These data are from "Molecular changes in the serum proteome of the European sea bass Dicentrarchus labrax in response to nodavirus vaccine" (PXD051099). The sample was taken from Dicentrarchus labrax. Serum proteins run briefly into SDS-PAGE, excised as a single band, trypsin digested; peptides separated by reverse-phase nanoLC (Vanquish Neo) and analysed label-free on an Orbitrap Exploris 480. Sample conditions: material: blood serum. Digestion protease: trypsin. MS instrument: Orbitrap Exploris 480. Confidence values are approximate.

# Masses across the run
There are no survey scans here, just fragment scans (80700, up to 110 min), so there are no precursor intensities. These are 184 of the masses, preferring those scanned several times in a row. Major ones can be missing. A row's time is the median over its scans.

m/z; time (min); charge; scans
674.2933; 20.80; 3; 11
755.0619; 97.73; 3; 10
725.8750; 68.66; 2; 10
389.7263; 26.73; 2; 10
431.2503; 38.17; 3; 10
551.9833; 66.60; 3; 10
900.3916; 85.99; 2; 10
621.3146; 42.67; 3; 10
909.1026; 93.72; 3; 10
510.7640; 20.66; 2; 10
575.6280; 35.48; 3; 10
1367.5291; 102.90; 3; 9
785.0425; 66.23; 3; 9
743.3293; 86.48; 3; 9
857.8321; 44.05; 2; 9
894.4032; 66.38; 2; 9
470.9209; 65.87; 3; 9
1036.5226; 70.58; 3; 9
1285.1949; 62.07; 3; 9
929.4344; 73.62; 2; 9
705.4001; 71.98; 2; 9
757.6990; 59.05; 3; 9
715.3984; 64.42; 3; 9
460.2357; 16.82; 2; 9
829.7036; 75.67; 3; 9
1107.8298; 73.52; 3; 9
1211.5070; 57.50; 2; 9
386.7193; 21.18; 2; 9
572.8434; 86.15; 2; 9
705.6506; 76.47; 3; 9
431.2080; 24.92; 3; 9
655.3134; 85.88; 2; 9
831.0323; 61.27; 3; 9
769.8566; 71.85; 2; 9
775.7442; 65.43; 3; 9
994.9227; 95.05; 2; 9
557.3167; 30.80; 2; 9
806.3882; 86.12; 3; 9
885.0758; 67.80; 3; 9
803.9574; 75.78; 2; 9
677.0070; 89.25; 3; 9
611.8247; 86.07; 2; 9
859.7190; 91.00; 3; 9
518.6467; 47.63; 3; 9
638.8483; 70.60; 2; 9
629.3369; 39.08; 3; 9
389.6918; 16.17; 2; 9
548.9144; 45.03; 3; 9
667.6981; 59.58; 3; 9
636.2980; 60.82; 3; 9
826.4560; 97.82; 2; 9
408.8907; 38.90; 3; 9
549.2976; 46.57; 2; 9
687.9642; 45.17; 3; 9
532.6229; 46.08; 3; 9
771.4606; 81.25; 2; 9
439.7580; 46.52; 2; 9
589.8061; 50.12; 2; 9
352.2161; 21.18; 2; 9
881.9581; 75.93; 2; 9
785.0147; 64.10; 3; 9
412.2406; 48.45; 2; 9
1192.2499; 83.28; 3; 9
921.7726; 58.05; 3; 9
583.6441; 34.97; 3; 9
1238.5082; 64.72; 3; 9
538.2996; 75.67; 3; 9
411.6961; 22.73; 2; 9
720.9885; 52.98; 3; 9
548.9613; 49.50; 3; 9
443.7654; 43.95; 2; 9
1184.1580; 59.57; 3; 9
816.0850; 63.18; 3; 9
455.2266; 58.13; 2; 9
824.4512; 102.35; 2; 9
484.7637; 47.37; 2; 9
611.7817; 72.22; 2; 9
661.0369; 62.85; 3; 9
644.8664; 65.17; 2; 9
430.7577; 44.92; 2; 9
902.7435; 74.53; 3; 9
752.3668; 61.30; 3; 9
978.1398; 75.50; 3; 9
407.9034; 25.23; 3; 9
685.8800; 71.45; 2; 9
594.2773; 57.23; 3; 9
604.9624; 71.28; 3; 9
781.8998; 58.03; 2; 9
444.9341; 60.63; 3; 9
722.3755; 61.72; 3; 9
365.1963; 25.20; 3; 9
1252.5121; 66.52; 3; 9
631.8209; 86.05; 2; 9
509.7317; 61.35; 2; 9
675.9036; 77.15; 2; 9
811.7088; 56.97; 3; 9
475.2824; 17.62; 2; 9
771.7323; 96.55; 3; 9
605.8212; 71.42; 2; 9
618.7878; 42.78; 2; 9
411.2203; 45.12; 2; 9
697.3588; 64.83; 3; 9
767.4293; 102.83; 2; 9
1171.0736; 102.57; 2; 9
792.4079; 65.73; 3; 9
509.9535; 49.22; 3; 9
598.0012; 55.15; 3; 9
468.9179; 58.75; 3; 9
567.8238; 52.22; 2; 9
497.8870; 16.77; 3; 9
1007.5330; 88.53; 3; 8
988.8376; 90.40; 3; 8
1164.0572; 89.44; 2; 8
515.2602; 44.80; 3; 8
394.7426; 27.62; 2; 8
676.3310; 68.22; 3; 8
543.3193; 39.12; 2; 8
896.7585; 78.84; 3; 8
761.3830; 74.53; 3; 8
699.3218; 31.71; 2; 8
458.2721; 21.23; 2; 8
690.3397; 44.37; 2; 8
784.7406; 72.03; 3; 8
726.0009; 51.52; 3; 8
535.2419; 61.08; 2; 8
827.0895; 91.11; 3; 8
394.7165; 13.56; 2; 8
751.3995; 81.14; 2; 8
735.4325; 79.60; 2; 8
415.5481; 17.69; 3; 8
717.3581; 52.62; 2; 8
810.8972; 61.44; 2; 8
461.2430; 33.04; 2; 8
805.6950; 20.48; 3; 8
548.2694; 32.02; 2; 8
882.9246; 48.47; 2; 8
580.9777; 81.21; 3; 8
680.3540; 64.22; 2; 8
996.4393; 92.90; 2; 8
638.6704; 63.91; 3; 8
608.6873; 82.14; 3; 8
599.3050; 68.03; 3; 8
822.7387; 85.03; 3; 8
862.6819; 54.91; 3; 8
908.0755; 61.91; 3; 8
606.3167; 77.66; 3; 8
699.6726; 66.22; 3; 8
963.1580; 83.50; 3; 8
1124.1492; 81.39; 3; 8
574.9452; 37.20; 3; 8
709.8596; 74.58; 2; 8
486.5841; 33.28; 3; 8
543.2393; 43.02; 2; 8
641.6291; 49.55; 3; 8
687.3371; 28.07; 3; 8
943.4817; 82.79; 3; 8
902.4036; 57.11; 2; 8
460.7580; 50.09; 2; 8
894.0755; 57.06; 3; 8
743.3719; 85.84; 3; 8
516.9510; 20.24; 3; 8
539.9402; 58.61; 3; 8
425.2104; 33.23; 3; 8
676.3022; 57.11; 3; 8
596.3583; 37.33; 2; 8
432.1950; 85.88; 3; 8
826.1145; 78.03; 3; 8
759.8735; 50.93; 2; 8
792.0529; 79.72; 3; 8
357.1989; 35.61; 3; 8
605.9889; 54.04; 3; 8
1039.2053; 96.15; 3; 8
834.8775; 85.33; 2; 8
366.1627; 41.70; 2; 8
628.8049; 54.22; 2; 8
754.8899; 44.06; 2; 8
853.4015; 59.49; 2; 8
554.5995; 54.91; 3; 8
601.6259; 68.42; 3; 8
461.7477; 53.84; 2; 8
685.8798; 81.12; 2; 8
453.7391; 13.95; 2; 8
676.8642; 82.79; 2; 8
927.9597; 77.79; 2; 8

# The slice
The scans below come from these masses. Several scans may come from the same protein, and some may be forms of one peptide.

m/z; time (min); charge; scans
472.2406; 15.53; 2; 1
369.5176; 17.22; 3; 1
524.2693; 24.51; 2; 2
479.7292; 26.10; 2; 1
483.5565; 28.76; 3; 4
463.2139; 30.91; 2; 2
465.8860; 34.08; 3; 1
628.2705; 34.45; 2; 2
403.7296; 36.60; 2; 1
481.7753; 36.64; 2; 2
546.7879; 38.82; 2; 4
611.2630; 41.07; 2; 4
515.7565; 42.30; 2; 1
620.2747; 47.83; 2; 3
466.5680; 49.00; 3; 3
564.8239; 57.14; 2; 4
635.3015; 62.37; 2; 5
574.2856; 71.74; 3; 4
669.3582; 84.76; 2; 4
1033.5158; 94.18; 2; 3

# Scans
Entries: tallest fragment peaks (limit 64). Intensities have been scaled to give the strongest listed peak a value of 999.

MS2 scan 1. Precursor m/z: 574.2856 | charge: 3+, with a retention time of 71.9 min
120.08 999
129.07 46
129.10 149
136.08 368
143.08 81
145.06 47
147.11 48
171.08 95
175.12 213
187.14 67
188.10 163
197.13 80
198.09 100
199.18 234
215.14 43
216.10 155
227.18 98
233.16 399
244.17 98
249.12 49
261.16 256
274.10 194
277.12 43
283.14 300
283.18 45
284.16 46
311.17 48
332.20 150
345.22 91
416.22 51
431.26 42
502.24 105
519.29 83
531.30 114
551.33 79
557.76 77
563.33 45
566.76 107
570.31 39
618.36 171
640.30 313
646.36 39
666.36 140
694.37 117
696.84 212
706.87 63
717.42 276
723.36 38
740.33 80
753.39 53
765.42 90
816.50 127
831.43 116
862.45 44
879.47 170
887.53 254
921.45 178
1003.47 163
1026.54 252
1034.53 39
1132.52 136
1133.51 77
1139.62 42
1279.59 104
Marked peaks: 175.12 (y1); 345.22 (y3); 531.30 (y4); 694.37 (y5); 831.43 (y6); 416.22 (y6 2+); 1003.47 (y8); 502.24 (y8 2+); 1132.52 (y9); 566.76 (y9 2+); 1279.59 (y10); 640.30 (y10 2+); 696.84 (y11 2+); 753.39 (y12 2+); 216.10 (b2); 557.76 (y9-H2O 2+); 198.09 (b2-H2O); 311.17 (b3-H2O); 188.10 (a2); 187.14 (int(TI-CO)); 197.13 (int(TI-H2O)); 199.18 (int(IL-CO)); 215.14 (int(TI)); 227.18 (int(IL)); 249.12 (int(FE-CO)); 277.12 (int(FE)); 120.08 (imm(F)); 136.08 (imm(Y))
Candidates, best first:
  NTILFEGDHYWGIR, probability 99%
Source protein: Matrix metallopeptidase 30 (mmp30, A0A8C4EDA1)
Looks chimeric with: FLAVVVSSLGR (2+), giving 261.16 (b2); 332.20 (b3); 431.26 (b4); 519.29 (y5); 618.36 (y6); 717.42 (y7); 816.50 (y8); 887.53 (y9)

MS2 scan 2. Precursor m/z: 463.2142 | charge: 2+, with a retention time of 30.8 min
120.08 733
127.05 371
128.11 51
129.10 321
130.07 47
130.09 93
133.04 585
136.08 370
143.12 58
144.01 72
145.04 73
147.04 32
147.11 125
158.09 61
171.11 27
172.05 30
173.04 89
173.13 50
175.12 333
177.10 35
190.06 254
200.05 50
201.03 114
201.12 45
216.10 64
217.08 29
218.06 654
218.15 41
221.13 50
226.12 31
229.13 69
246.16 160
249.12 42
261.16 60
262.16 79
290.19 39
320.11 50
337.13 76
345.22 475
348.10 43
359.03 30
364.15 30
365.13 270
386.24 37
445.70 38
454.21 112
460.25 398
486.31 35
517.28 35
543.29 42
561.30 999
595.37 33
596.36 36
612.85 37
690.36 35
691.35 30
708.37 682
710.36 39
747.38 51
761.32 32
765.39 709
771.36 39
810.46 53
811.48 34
Marked peaks: 175.12 (y1); 246.16 (y2); 345.22 (y3); 460.25 (y4); 561.30 (y5); 708.37 (y6); 765.39 (y7); 218.06 (b2); 365.13 (b3); 158.09 (y1-NH3); 229.13 (y2-NH3); 543.29 (y5-H2O); 690.36 (y6-H2O); 747.38 (y7-H2O); 200.05 (b2-H2O); 133.04 (a1); 190.06 (a2); 337.13 (a3); 454.21 (precursor-H2O 2+); 143.12 (int(VA-CO)); 171.11 (int(VA)); 217.08 (int(TD)); 221.13 (int(FT-CO)); 249.12 (int(FT)); 364.15 (int(FTD)); 120.08 (imm(F))
Candidates, best first:
  C[+57.0215]GFTDVAR, probability 99%
Source protein: Matrix metallopeptidase 30 (mmp30, A0A8C4EDA1)

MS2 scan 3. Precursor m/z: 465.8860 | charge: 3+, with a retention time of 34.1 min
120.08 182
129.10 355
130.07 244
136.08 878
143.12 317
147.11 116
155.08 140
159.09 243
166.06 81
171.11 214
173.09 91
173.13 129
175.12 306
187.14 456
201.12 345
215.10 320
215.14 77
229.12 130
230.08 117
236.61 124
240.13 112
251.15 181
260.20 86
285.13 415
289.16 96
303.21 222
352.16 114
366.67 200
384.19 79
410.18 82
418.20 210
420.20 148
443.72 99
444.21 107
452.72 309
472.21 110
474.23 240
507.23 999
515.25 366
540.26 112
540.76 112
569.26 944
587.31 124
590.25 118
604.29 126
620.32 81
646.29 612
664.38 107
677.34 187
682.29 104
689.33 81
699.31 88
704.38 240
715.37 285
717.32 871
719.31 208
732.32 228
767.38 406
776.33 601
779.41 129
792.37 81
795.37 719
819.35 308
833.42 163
Marked peaks: 175.12 (y1); 289.16 (y2); 420.20 (y3); 507.23 (y4); 620.32 (y5); 677.34 (y6); 792.37 (y7); 604.29 (b5); 719.31 (b6); 776.33 (b7); 159.09 (imm(W))
Candidates, best first:
  RSSSWDGISMNR, probability 99%
Source protein: Matrix metallopeptidase 30 (mmp30, A0A8C4EDA1)

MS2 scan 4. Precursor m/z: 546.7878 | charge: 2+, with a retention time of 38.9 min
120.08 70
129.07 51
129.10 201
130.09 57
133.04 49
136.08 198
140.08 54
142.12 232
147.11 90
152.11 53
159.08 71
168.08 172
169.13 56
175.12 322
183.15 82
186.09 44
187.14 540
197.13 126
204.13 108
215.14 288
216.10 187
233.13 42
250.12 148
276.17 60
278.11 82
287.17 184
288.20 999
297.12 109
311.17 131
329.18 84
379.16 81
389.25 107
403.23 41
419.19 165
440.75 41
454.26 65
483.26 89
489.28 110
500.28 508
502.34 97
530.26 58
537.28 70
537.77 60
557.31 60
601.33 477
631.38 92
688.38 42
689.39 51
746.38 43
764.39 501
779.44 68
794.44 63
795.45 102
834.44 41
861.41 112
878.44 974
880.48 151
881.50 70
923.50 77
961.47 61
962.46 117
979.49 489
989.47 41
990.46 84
Marked peaks: 175.12 (y1); 288.20 (y2); 403.23 (y3); 500.28 (y4); 601.33 (y5); 764.39 (y6); 878.44 (y7); 979.49 (y8); 215.14 (b2); 329.18 (b3); 483.26 (y4-NH3); 746.38 (y6-H2O); 861.41 (y7-NH3); 961.47 (y8-H2O); 962.46 (y8-NH3); 197.13 (b2-H2O); 311.17 (b3-H2O); 187.14 (a2); 216.10 (int(TN)); 250.12 (int(NY-CO)); 278.11 (int(NY)); 379.16 (int(TNY)); 136.08 (imm(Y))
Candidates, best first:
  ITNYTPDLR, probability 99%
Source protein: Matrix metallopeptidase 30 (mmp30, A0A8C4EDA1)

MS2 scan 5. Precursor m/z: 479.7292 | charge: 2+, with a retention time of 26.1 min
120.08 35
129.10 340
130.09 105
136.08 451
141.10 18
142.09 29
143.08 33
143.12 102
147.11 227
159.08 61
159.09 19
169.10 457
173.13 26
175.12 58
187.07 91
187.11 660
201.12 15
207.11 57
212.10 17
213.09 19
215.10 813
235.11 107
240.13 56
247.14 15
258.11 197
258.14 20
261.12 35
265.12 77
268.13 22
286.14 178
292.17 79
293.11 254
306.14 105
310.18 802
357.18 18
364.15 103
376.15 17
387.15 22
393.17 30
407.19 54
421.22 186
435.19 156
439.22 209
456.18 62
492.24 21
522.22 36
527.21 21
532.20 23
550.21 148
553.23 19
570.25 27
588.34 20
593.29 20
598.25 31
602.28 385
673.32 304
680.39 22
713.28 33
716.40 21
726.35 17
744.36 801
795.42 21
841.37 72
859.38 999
Marked peaks: 147.11 (y1); 310.18 (y2); 439.22 (y3); 602.28 (y4); 673.32 (y5); 744.36 (y6); 859.38 (y7); 215.10 (b2); 286.14 (b3); 357.18 (b4); 129.10 (y1-H2O); 130.09 (y1-NH3); 292.17 (y2-H2O); 726.35 (y6-H2O); 841.37 (y7-H2O); 268.13 (b3-H2O); 187.11 (a2); 258.14 (a3); 143.08 (int(AA)); 207.11 (int(AY-CO)); 235.11 (int(AY)); 258.11 (int(DAA)); 265.12 (int(YE-CO)); 293.11 (int(YE)); 306.14 (int(AAY)); 364.15 (int(AYE)); 435.19 (int(AAYE)); 456.18 (int(YEY)); 527.21 (int(AYEY)); 136.08 (imm(Y))
Candidates, best first:
  VDAAYEYK, probability 99%
Source protein: Matrix metallopeptidase 30 (mmp30, A0A8C4EDA1)

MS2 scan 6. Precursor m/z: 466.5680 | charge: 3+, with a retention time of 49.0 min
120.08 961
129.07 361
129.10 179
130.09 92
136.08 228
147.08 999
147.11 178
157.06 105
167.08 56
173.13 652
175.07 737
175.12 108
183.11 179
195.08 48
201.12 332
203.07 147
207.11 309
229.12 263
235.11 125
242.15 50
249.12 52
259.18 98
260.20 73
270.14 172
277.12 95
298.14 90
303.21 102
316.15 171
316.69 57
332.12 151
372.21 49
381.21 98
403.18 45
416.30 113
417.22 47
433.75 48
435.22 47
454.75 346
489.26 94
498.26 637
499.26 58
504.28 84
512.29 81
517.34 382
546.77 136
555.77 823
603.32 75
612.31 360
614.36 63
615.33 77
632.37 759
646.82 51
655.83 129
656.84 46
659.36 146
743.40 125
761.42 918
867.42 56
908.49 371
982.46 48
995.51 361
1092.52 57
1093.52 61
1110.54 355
Marked peaks: 147.11 (y1); 303.21 (y2); 416.30 (y3); 517.34 (y4); 259.18 (y4 2+); 632.37 (y5); 316.69 (y5 2+); 761.42 (y6); 381.21 (y6 2+); 908.49 (y7); 454.75 (y7 2+); 995.51 (y8); 498.26 (y8 2+); 1110.54 (y9); 555.77 (y9 2+); 612.31 (y10 2+); 655.83 (y11 2+); 175.07 (b2); 403.18 (b4); 129.10 (y1-H2O); 130.09 (y1-NH3); 614.36 (y5-H2O); 743.40 (y6-H2O); 372.21 (y6-H2O 2+); 489.26 (y8-H2O 2+); 1092.52 (y9-H2O); 1093.52 (y9-NH3); 546.77 (y9-H2O 2+); 603.32 (y10-H2O 2+); 646.82 (y11-H2O 2+); 157.06 (b2-H2O); 270.14 (b3-H2O); 147.08 (a2); 173.13 (int(SL-CO)); 183.11 (int(SL-H2O)); 201.12 (int(SL)); 203.07 (int(DS)); 207.11 (int(SF-CO)); 229.12 (int(LD)); 235.11 (int(SF)); 249.12 (int(FE-CO)); 277.12 (int(FE)); 298.14 (int(SLD-H2O)); 316.15 (int(SLD)); 120.08 (imm(F))
Candidates, best first:
  SSLDSFEDTLRK, probability 99%
Source protein: Matrix metallopeptidase 30 (mmp30, A0A8C4EDA1)

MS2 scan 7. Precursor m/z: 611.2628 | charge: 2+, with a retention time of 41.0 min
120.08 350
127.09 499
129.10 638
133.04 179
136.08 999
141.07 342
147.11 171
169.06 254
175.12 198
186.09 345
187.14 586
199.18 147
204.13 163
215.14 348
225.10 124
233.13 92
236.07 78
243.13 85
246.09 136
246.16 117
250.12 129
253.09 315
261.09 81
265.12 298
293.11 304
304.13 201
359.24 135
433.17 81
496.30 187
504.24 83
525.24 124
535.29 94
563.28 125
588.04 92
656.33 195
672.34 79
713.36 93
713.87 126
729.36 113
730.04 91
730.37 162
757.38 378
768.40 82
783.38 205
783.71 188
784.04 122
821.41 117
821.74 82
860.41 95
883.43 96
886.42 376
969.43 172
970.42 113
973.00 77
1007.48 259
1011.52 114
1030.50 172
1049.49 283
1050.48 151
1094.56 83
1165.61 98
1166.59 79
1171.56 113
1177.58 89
Marked peaks: 147.11 (y1); 204.13 (y2); 563.28 (y5); 969.43 (y9); 253.09 (b2); 129.10 (y1-H2O); 225.10 (a2); 120.08 (imm(F))
Candidates, best first:
  DHGDFSPFDGK, probability 90%
Source protein: Matrix metallopeptidase 30 (mmp30, A0A8C4EDA1)

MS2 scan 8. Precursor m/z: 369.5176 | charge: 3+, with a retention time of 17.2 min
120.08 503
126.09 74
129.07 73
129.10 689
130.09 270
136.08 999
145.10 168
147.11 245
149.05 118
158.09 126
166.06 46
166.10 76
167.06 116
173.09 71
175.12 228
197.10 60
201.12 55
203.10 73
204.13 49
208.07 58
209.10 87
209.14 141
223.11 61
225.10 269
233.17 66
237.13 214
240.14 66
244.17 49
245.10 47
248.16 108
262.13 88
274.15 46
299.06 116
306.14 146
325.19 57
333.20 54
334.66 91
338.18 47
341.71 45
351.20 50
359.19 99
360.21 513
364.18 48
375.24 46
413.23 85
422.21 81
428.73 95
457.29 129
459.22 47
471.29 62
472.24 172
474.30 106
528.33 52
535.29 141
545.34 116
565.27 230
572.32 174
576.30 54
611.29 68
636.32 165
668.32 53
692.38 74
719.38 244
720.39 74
Marked peaks: 147.11 (y1); 244.17 (y2); 457.29 (y4); 572.32 (y5); 719.38 (y6); 428.73 (y7 2+); 129.10 (y1-H2O); 130.09 (y1-NH3); 223.11 (a2); 120.08 (imm(F)); 136.08 (imm(Y))
Candidates, best first:
  YSHFDGRPK, probability 99%
Source protein: Matrix metallopeptidase 30 (mmp30, A0A8C4EDA1)

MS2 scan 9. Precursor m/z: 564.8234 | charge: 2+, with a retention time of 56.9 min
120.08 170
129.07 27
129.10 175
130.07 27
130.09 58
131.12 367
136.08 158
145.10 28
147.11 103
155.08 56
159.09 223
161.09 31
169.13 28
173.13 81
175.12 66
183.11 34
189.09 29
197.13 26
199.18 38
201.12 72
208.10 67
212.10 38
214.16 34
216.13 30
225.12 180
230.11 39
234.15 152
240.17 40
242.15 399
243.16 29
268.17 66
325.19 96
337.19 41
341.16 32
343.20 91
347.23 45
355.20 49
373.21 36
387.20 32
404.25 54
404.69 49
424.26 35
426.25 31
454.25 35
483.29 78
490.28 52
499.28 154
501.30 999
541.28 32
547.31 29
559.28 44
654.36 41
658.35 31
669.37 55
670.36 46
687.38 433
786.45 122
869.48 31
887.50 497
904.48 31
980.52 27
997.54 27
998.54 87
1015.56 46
Marked peaks: 147.11 (y1); 234.15 (y2); 347.23 (y3); 404.25 (y4); 501.30 (y5); 687.38 (y6); 786.45 (y7); 887.50 (y8); 1015.56 (y9); 242.15 (b2); 343.20 (b3); 129.10 (y1-H2O); 130.09 (y1-NH3); 216.13 (y2-H2O); 483.29 (y5-H2O); 669.37 (y6-H2O); 869.48 (y8-H2O); 997.54 (y9-H2O); 998.54 (y9-NH3); 499.28 (y9-H2O 2+); 225.12 (b2-NH3); 325.19 (b3-H2O); 424.26 (b4-H2O); 214.16 (a2); 155.08 (int(PG)); 173.13 (int(TV-CO)); 183.11 (int(TV-H2O)); 201.12 (int(TV)); 212.10 (int(QT-H2O)); 230.11 (int(QT)); 268.17 (int(PGI)); 341.16 (int(WPG)); 355.20 (int(PGIS)); 387.20 (int(TVW)); 454.25 (int(WPGI)); 159.09 (imm(W))
Candidates, best first:
  IQTVWPGISK, probability 99%
Source protein: Matrix metallopeptidase 30 (mmp30, A0A8C4EDA1)

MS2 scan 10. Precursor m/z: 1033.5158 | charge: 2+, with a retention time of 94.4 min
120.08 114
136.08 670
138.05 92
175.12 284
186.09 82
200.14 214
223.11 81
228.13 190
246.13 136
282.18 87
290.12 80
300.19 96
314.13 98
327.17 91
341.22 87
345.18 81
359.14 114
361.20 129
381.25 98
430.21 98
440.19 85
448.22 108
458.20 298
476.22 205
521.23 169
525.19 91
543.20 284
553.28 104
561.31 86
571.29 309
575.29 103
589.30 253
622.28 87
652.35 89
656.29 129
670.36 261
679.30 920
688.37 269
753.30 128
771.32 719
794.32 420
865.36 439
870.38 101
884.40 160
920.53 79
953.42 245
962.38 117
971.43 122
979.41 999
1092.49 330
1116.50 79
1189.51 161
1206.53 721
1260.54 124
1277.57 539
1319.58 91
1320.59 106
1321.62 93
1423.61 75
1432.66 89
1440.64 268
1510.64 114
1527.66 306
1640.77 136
Marked peaks: 1321.62 (y11); 228.13 (b2); 341.22 (b3); 200.14 (a2); 120.08 (imm(F)); 136.08 (imm(Y))
Candidates, best first:
  NLIFDAATSSQSNIYFFK, probability 60%
Source protein: Matrix metallopeptidase 30 (mmp30, A0A8C4EDA1), if the peptide is right
Looks chimeric with: MGTSVIVPTDGGDLDLSYANLNADGTC[+57.0215]WR (3+), giving 175.12 (y1); 290.12 (b3); 361.20 (y2); 476.22 (b5); 521.23 (y3); 589.30 (b6); 622.28 (y4); 679.30 (y5); 688.37 (b7); 794.32 (y6); 865.36 (y7); 979.41 (y8); 1092.49 (y9); 1206.53 (y10); 1277.57 (y11); 1440.64 (y12); 1527.66 (y13)

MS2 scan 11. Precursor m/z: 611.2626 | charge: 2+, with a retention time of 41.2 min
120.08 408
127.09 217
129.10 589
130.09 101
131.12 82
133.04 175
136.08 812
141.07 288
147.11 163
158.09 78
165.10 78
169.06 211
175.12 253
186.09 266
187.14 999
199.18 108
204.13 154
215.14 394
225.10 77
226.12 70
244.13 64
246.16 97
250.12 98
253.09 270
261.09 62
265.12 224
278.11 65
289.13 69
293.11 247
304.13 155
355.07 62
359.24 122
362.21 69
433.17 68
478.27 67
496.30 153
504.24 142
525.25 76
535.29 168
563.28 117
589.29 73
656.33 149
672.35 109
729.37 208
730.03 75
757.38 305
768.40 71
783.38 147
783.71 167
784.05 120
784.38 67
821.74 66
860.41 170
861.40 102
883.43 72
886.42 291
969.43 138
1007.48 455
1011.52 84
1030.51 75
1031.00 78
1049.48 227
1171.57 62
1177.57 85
Same precursor as scan 7 and at about the same time. Recurring here: that scan's b2, y1, y2, y5 and y9.
Marked peaks: 147.11 (y1); 204.13 (y2); 563.28 (y5); 969.43 (y9); 253.09 (b2); 129.10 (y1-H2O); 130.09 (y1-NH3); 225.10 (a2); 120.08 (imm(F))
Candidates, best first:
  DHGDFSPFDGK, probability 90%
Source protein: Matrix metallopeptidase 30 (mmp30, A0A8C4EDA1)

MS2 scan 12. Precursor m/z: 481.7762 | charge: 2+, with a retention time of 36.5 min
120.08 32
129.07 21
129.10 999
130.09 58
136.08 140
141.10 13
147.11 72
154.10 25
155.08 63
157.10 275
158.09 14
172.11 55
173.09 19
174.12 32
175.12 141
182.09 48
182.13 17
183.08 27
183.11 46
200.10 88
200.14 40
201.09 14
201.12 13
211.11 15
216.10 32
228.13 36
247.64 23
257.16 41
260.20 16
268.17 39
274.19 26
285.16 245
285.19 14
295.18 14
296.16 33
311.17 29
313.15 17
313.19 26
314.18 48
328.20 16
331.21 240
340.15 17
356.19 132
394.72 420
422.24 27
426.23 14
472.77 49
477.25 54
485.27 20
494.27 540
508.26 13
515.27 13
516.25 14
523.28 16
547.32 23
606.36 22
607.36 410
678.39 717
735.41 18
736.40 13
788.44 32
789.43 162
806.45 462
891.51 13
Marked peaks: 175.12 (y1); 274.19 (y2); 331.21 (y3); 494.27 (y4); 247.64 (y4 2+); 607.36 (y5); 678.39 (y6); 806.45 (y7); 157.10 (b2); 285.16 (b3); 356.19 (b4); 158.09 (y1-NH3); 314.18 (y3-NH3); 477.25 (y4-NH3); 789.43 (y7-NH3); 129.10 (a2); 257.16 (a3); 328.20 (a4); 472.77 (precursor-H2O 2+); 172.11 (int(QA-CO)); 200.10 (int(QA)); 200.14 (int(VQ-CO)); 228.13 (int(VQ)); 313.19 (int(QAI)); 136.08 (imm(Y))
Candidates, best first:
  GVQAIYGVR, probability 99%
Source protein: Matrix metallopeptidase 30 (mmp30, A0A8C4EDA1)

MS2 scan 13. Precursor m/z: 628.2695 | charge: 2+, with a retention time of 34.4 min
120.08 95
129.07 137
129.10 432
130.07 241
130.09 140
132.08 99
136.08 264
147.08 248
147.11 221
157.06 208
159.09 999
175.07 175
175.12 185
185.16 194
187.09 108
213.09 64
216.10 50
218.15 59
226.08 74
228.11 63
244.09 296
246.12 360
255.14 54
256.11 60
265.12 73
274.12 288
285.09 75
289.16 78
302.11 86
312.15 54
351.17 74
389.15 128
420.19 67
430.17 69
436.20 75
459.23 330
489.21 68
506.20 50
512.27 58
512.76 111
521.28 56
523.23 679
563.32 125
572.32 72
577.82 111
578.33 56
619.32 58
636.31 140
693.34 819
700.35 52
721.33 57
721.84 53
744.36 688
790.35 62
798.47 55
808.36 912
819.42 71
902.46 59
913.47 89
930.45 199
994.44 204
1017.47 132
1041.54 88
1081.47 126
Marked peaks: 175.12 (y1); 289.16 (y2); 436.20 (y3); 523.23 (y4); 636.31 (y5); 693.34 (y6); 808.36 (y7); 994.44 (y8); 1081.47 (y9); 175.07 (b2); 459.23 (y4-CH4SO); 506.20 (y4-NH3); 572.32 (y5-CH4SO); 744.36 (y7-CH4SO); 790.35 (y7-H2O); 930.45 (y8-CH4SO); 489.21 (y8-NH3 2+); 1017.47 (y9-CH4SO); 157.06 (b2-H2O); 244.09 (b3-H2O); 430.17 (b4-H2O); 147.08 (a2); 246.12 (int(SW-CO)); 256.11 (int(SW-H2O)); 274.12 (int(SW)); 302.11 (int(WD)); 389.15 (int(SWD)); 159.09 (imm(W))
Candidates, best first:
  SSSWDGISM[+15.9949]NR, probability 99%
Source protein: Matrix metallopeptidase 30 (mmp30, A0A8C4EDA1)

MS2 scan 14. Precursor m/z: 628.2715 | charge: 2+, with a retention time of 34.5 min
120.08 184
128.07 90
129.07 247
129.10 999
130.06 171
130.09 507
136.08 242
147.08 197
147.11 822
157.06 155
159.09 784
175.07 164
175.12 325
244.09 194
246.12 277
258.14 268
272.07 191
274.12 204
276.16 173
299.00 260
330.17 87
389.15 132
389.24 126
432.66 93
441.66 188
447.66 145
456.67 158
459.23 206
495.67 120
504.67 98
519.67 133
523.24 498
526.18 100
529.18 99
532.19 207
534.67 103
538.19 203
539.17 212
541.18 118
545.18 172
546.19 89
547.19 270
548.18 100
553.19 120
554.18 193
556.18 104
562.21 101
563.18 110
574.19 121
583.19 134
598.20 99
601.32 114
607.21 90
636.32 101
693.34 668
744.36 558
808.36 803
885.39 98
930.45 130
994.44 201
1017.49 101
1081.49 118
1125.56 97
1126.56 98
The same precursor as scan 13 and at about the same time. Shared peaks include that scan's b2, y1, y4, y5, y6, y7 and y8.
Marked peaks: 175.12 (y1); 523.24 (y4); 636.32 (y5); 693.34 (y6); 808.36 (y7); 994.44 (y8); 175.07 (b2); 459.23 (y4-CH4SO); 744.36 (y7-CH4SO); 930.45 (y8-CH4SO); 157.06 (b2-H2O); 244.09 (b3-H2O); 147.08 (a2); 258.14 (int(GIS)); 389.15 (int(SWD)); 159.09 (imm(W))
Candidates, best first:
  SSSWDGISM[+15.9949]NR, probability 99%
Source protein: Matrix metallopeptidase 30 (mmp30, A0A8C4EDA1)

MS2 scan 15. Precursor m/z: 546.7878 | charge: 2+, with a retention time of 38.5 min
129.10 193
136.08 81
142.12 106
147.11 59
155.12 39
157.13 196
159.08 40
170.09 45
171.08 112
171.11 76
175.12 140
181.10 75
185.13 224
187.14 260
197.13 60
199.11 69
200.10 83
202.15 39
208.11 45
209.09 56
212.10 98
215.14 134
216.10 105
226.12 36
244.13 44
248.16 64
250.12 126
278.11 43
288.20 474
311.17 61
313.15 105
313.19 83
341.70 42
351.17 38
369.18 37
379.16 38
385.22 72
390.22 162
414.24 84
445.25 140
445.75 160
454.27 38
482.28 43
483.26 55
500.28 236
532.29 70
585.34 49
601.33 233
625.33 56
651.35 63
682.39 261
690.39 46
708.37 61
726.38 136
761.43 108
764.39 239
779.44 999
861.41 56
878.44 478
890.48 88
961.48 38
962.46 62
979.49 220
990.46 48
The same precursor as scan 4 and at about the same time. The peaks in common include scan 4's b2, y1, y2, y4, y5, y6, y7 and y8.
Marked peaks: 175.12 (y1); 288.20 (y2); 500.28 (y4); 601.33 (y5); 764.39 (y6); 878.44 (y7); 979.49 (y8); 215.14 (b2); 385.22 (y3-H2O); 482.28 (y4-H2O); 483.26 (y4-NH3); 861.41 (y7-NH3); 961.48 (y8-H2O); 962.46 (y8-NH3); 197.13 (b2-H2O); 311.17 (b3-H2O); 187.14 (a2); 379.16 (int(TNY)); 136.08 (imm(Y))
Candidates, best first:
  ITNYTPDLR, probability 99%
Source protein: Matrix metallopeptidase 30 (mmp30, A0A8C4EDA1)

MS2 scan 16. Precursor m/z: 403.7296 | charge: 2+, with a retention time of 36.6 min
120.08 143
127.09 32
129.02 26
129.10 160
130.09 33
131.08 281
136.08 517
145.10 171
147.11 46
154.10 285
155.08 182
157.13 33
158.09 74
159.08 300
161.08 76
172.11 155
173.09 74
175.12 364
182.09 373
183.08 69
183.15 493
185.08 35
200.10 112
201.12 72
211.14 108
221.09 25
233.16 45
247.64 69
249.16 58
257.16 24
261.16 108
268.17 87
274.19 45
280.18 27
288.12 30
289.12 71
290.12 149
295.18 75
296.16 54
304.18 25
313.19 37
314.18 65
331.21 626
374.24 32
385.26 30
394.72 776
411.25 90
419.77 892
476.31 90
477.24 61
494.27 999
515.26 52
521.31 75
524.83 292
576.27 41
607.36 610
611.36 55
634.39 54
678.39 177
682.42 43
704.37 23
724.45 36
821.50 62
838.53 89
Compared with scan 12, the neutral mass is about 156.09 Da lighter. Recurring here: that scan's y1, y2, y3, y4, y4 2+, y5 and y6. Moved by the same mass: scan 12's b4 to 200.10 (b2 here).
Marked peaks: 175.12 (y1); 274.19 (y2); 331.21 (y3); 494.27 (y4); 247.64 (y4 2+); 607.36 (y5); 304.18 (y5 2+); 678.39 (y6); 200.10 (b2); 313.19 (b3); 158.09 (y1-NH3); 257.16 (y2-NH3); 314.18 (y3-NH3); 477.24 (y4-NH3); 182.09 (b2-H2O); 183.08 (b2-NH3); 295.18 (b3-H2O); 296.16 (b3-NH3); 515.26 (b5-H2O); 172.11 (a2); 394.72 (precursor-H2O 2+); 221.09 (int(YG)); 136.08 (imm(Y))
Candidates, best first:
  QAIYGVR, probability 99%
Source protein: Matrix metallopeptidase 30 (mmp30, A0A8C4EDA1)

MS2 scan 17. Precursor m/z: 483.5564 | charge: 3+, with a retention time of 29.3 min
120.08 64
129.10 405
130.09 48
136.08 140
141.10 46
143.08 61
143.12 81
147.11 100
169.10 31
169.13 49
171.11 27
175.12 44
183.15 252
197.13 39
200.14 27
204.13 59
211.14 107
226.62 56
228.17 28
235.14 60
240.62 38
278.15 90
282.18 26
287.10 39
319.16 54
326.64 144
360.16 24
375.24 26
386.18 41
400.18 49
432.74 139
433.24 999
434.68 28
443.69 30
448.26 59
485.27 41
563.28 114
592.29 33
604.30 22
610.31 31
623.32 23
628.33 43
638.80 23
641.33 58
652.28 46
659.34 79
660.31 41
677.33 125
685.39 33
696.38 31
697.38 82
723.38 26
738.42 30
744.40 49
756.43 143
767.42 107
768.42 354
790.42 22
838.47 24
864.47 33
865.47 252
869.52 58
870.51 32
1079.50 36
Against scan 7, this peptide measures about 227.14 Da heavier. Recurring here: that scan's y1, y2 and y5.
Marked peaks: 147.11 (y1); 204.13 (y2); 319.16 (y3); 563.28 (y5); 240.62 (b4 2+); 652.28 (b6); 326.64 (b6 2+); 400.18 (b7 2+); 443.69 (b8 2+); 129.10 (y1-H2O); 130.09 (y1-NH3); 434.68 (b8-H2O 2+); 120.08 (imm(F))
Candidates, best first:
  ARDHGDFSPFDGK, probability 90%
Source protein: Matrix metallopeptidase 30 (mmp30, A0A8C4EDA1)

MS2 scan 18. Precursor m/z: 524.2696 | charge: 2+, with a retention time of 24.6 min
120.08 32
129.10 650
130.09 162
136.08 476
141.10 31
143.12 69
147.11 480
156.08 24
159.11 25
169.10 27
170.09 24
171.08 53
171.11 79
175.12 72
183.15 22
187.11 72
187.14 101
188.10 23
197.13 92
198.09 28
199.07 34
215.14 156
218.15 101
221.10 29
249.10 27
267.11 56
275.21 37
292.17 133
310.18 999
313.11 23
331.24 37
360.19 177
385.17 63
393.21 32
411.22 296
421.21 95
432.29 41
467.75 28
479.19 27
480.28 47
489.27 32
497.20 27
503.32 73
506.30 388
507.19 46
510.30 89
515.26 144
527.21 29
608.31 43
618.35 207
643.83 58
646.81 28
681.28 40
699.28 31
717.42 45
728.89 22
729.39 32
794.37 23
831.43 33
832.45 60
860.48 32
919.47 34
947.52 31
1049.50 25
Marked peaks: 147.11 (y1); 218.15 (y2); 331.24 (y3); 432.29 (y4); 503.32 (y5); 618.35 (y6); 717.42 (y7); 832.45 (y8); 919.47 (y9); 129.10 (y1-H2O); 130.09 (y1-NH3); 198.09 (b2-H2O); 199.07 (b2-NH3); 313.11 (b3-H2O); 527.21 (b5-H2O); 699.28 (b7-H2O); 188.10 (a2); 515.26 (precursor-H2O 2+)
Candidates, best first:
  QSDVDATLAK, probability 99%
Source protein: Matrix metallopeptidase 30 (mmp30, A0A8C4EDA1)

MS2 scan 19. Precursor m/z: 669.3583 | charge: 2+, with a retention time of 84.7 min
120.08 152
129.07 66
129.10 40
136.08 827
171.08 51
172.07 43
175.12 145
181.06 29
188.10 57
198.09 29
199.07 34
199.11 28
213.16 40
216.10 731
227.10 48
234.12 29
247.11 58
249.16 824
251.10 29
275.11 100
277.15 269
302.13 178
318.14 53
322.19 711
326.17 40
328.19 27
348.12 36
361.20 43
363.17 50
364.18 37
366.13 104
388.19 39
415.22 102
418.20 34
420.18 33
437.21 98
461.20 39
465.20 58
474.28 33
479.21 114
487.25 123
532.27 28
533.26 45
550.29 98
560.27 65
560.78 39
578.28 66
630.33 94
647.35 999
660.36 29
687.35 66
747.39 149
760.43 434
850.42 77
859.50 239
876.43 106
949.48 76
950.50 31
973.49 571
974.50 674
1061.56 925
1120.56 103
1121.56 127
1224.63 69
Marked peaks: 175.12 (y1); 322.19 (y2); 647.35 (y5); 760.43 (y6); 859.50 (y7); 1061.56 (y9); 1224.63 (y10); 277.15 (b2); 364.18 (b3); 479.21 (b4); 578.28 (b5); 420.18 (y3-NH3); 630.33 (y5-NH3); 461.20 (b4-H2O); 560.27 (b5-H2O); 249.16 (a2); 550.29 (a5); 213.16 (int(VI)); 251.10 (int(YS)); 302.13 (int(SDV)); 326.17 (int(PLD)); 328.19 (int(DVI)); 348.12 (int(YSD-H2O)); 366.13 (int(YSD)); 415.22 (int(SDVI)); 465.20 (int(YSDV)); 120.08 (imm(F)); 136.08 (imm(Y))
Candidates, best first:
  LYSDVIPLDFR, probability 99%
Source protein: Matrix metallopeptidase 30 (mmp30, A0A8C4EDA1)
Looks chimeric with: TNFPESWLWR (2+), giving 216.10 (b2); 361.20 (y2); 363.17 (b3); 474.28 (y3); 660.36 (y4); 747.39 (y5); 876.43 (y6); 973.49 (y7); 1120.56 (y8)

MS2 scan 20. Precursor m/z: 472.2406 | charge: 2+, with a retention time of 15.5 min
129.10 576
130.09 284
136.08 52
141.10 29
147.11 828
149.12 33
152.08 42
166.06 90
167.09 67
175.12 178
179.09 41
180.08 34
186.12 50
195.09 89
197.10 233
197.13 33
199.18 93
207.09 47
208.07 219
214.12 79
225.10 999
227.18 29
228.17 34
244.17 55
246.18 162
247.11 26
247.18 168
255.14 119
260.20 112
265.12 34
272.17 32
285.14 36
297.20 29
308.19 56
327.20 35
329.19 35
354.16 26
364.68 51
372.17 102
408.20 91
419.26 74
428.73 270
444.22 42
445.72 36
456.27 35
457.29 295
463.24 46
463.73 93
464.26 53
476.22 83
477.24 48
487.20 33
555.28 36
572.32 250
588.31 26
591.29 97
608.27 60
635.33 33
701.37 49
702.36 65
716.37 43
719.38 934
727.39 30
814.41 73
Compared with scan 8, the neutral mass is about 163.06 Da lighter. Recurring here: that scan's y1, y2, y4, y5, y6 and y7 2+.
Marked peaks: 147.11 (y1); 244.17 (y2); 457.29 (y4); 572.32 (y5); 719.38 (y6); 428.73 (y7 2+); 225.10 (b2); 372.17 (b3); 487.20 (b4); 129.10 (y1-H2O); 130.09 (y1-NH3); 555.28 (y5-NH3); 701.37 (y6-H2O); 702.36 (y6-NH3); 207.09 (b2-H2O); 354.16 (b3-H2O); 197.10 (a2); 463.24 (precursor-H2O 2+); 285.14 (int(HF)); 476.22 (int(FDGR))
Candidates, best first:
  SHFDGRPK, probability 99%
Source protein: Matrix metallopeptidase 30 (mmp30, A0A8C4EDA1)

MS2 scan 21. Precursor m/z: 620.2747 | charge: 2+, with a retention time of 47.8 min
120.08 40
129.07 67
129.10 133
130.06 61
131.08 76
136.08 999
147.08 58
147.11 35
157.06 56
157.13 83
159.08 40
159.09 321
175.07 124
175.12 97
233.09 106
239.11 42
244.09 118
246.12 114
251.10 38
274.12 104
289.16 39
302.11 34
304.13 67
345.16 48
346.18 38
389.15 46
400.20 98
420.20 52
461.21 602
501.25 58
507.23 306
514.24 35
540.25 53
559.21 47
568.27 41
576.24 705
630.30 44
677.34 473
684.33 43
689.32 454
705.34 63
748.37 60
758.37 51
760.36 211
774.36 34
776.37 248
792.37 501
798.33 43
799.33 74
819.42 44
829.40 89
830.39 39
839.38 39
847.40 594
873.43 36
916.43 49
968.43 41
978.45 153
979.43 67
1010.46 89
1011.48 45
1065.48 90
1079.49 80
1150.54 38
Compared with scan 13, the neutral mass is about 15.99 Da lighter. Shared peaks include that scan's b2, y1 and y2. Moved by the same mass: scan 13's y3 to 420.20, y4 to 507.23, y6 to 677.34, y7 to 792.37, y8 to 978.45.
Marked peaks: 175.12 (y1); 289.16 (y2); 420.20 (y3); 507.23 (y4); 677.34 (y6); 792.37 (y7); 978.45 (y8); 1065.48 (y9); 175.07 (b2); 774.36 (y7-H2O); 157.06 (b2-H2O); 244.09 (b3-H2O); 147.08 (a2); 389.15 (int(SWD)); 159.09 (imm(W))
Candidates, best first:
  SSSWDGISMNR, probability 99%
Source protein: Matrix metallopeptidase 30 (mmp30, A0A8C4EDA1)

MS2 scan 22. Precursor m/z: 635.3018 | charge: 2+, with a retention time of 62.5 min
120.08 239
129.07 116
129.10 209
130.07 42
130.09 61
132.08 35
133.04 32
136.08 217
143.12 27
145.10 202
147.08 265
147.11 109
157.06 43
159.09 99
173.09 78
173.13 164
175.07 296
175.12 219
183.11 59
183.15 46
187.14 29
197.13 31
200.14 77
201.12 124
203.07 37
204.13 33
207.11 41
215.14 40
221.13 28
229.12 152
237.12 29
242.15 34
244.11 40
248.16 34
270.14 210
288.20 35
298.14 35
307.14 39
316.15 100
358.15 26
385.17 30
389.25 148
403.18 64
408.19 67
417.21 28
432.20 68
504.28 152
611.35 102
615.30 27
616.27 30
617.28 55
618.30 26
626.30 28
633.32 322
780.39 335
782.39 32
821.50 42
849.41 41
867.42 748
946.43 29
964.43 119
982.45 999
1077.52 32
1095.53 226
Against scan 6, this peptide measures about 128.09 Da lighter. Shared peaks include scan 6's b2 and b4. Moved by the same mass: scan 6's y2 to 175.12 (y1 here), y3 to 288.20 (y2 here), y4 to 389.25 (y3 here), y5 to 504.28 (y4 here), y6 to 633.32 (y5 here).
Marked peaks: 175.12 (y1); 288.20 (y2); 389.25 (y3); 504.28 (y4); 633.32 (y5); 780.39 (y6); 867.42 (y7); 982.45 (y8); 1095.53 (y9); 175.07 (b2); 403.18 (b4); 615.30 (y5-H2O); 849.41 (y7-H2O); 964.43 (y8-H2O); 1077.52 (y9-H2O); 157.06 (b2-H2O); 270.14 (b3-H2O); 385.17 (b4-H2O); 147.08 (a2); 626.30 (precursor-H2O 2+); 173.13 (int(SL-CO)); 183.11 (int(SL-H2O)); 187.14 (int(TL-CO)); 197.13 (int(TL-H2O)); 201.12 (int(SL)); 203.07 (int(DS)); 215.14 (int(TL)); 229.12 (int(LD)); 298.14 (int(SLD-H2O)); 316.15 (int(SLD)); 120.08 (imm(F))
Candidates, best first:
  SSLDSFEDTLR, probability 99%
Source protein: Matrix metallopeptidase 30 (mmp30, A0A8C4EDA1)

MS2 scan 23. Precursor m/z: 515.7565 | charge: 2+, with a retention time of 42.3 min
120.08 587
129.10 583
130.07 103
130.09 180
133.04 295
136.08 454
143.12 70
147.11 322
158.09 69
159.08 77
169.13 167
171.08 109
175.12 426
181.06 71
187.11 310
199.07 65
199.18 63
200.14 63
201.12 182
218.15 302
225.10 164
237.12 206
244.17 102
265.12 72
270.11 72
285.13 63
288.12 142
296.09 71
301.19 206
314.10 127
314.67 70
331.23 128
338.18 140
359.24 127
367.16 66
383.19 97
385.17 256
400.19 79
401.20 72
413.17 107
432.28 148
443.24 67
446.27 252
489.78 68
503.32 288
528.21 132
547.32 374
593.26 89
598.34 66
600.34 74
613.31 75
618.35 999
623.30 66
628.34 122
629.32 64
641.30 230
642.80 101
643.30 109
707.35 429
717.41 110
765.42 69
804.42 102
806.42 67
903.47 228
Against scan 18, the neutral mass is about 17.03 Da lighter. Recurring here: scan 18's y1, y2, y3, y4, y5, y6 and y7.
Marked peaks: 147.11 (y1); 218.15 (y2); 331.23 (y3); 432.28 (y4); 503.32 (y5); 618.35 (y6); 717.41 (y7); 199.07 (b2); 314.10 (b3); 413.17 (b4); 129.10 (y1-H2O); 130.09 (y1-NH3); 200.14 (y2-H2O); 201.12 (y2-NH3); 600.34 (y6-H2O); 181.06 (b2-H2O); 296.09 (b3-H2O); 171.08 (a2); 385.17 (a4); 270.11 (int(DAT-H2O)); 288.12 (int(DAT)); 401.20 (int(DATL))
Candidates, best first:
  [-17.0265]-QSDVDATLAK, probability 99%
Source protein: Matrix metallopeptidase 30 (mmp30, A0A8C4EDA1)

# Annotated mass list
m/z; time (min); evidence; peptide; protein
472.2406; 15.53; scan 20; SHFDGRPK; mmp30
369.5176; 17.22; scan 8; YSHFDGRPK; mmp30
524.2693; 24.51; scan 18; QSDVDATLAK; mmp30
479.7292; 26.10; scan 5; VDAAYEYK; mmp30
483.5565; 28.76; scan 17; ARDHGDFSPFDGK; mmp30
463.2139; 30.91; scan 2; C[+57.0215]GFTDVAR; mmp30
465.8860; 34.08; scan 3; RSSSWDGISMNR; mmp30
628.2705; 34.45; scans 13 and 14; SSSWDGISM[+15.9949]NR; mmp30
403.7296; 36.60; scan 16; QAIYGVR; mmp30
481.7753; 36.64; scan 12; GVQAIYGVR; mmp30
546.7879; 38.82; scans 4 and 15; ITNYTPDLR; mmp30
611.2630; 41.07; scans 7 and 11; DHGDFSPFDGK; mmp30
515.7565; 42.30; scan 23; [-17.0265]-QSDVDATLAK; mmp30
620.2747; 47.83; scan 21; SSSWDGISMNR; mmp30
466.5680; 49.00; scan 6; SSLDSFEDTLRK; mmp30
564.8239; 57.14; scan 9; IQTVWPGISK; mmp30
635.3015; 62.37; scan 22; SSLDSFEDTLR; mmp30
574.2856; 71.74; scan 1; NTILFEGDHYWGIR; mmp30
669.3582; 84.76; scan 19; LYSDVIPLDFR; mmp30
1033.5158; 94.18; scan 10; NLIFDAATSSQSNIYFFK (uncertain); mmp30, if the peptide is right

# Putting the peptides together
- Scans 1, 2, 3, 4, 5, 6, 7, 8, 9, 11, 12, 13, 14, 15, 16, 17, 18, 19, 20, 21, 22 and 23: 17 peptides of Matrix metallopeptidase 30 (mmp30, A0A8C4EDA1). These scans cover residues 57-68, 94-110, 120-138, 142-152, 167-179, 259-267 and 333-376 of its 490 residues. Scan 10 may belong here too.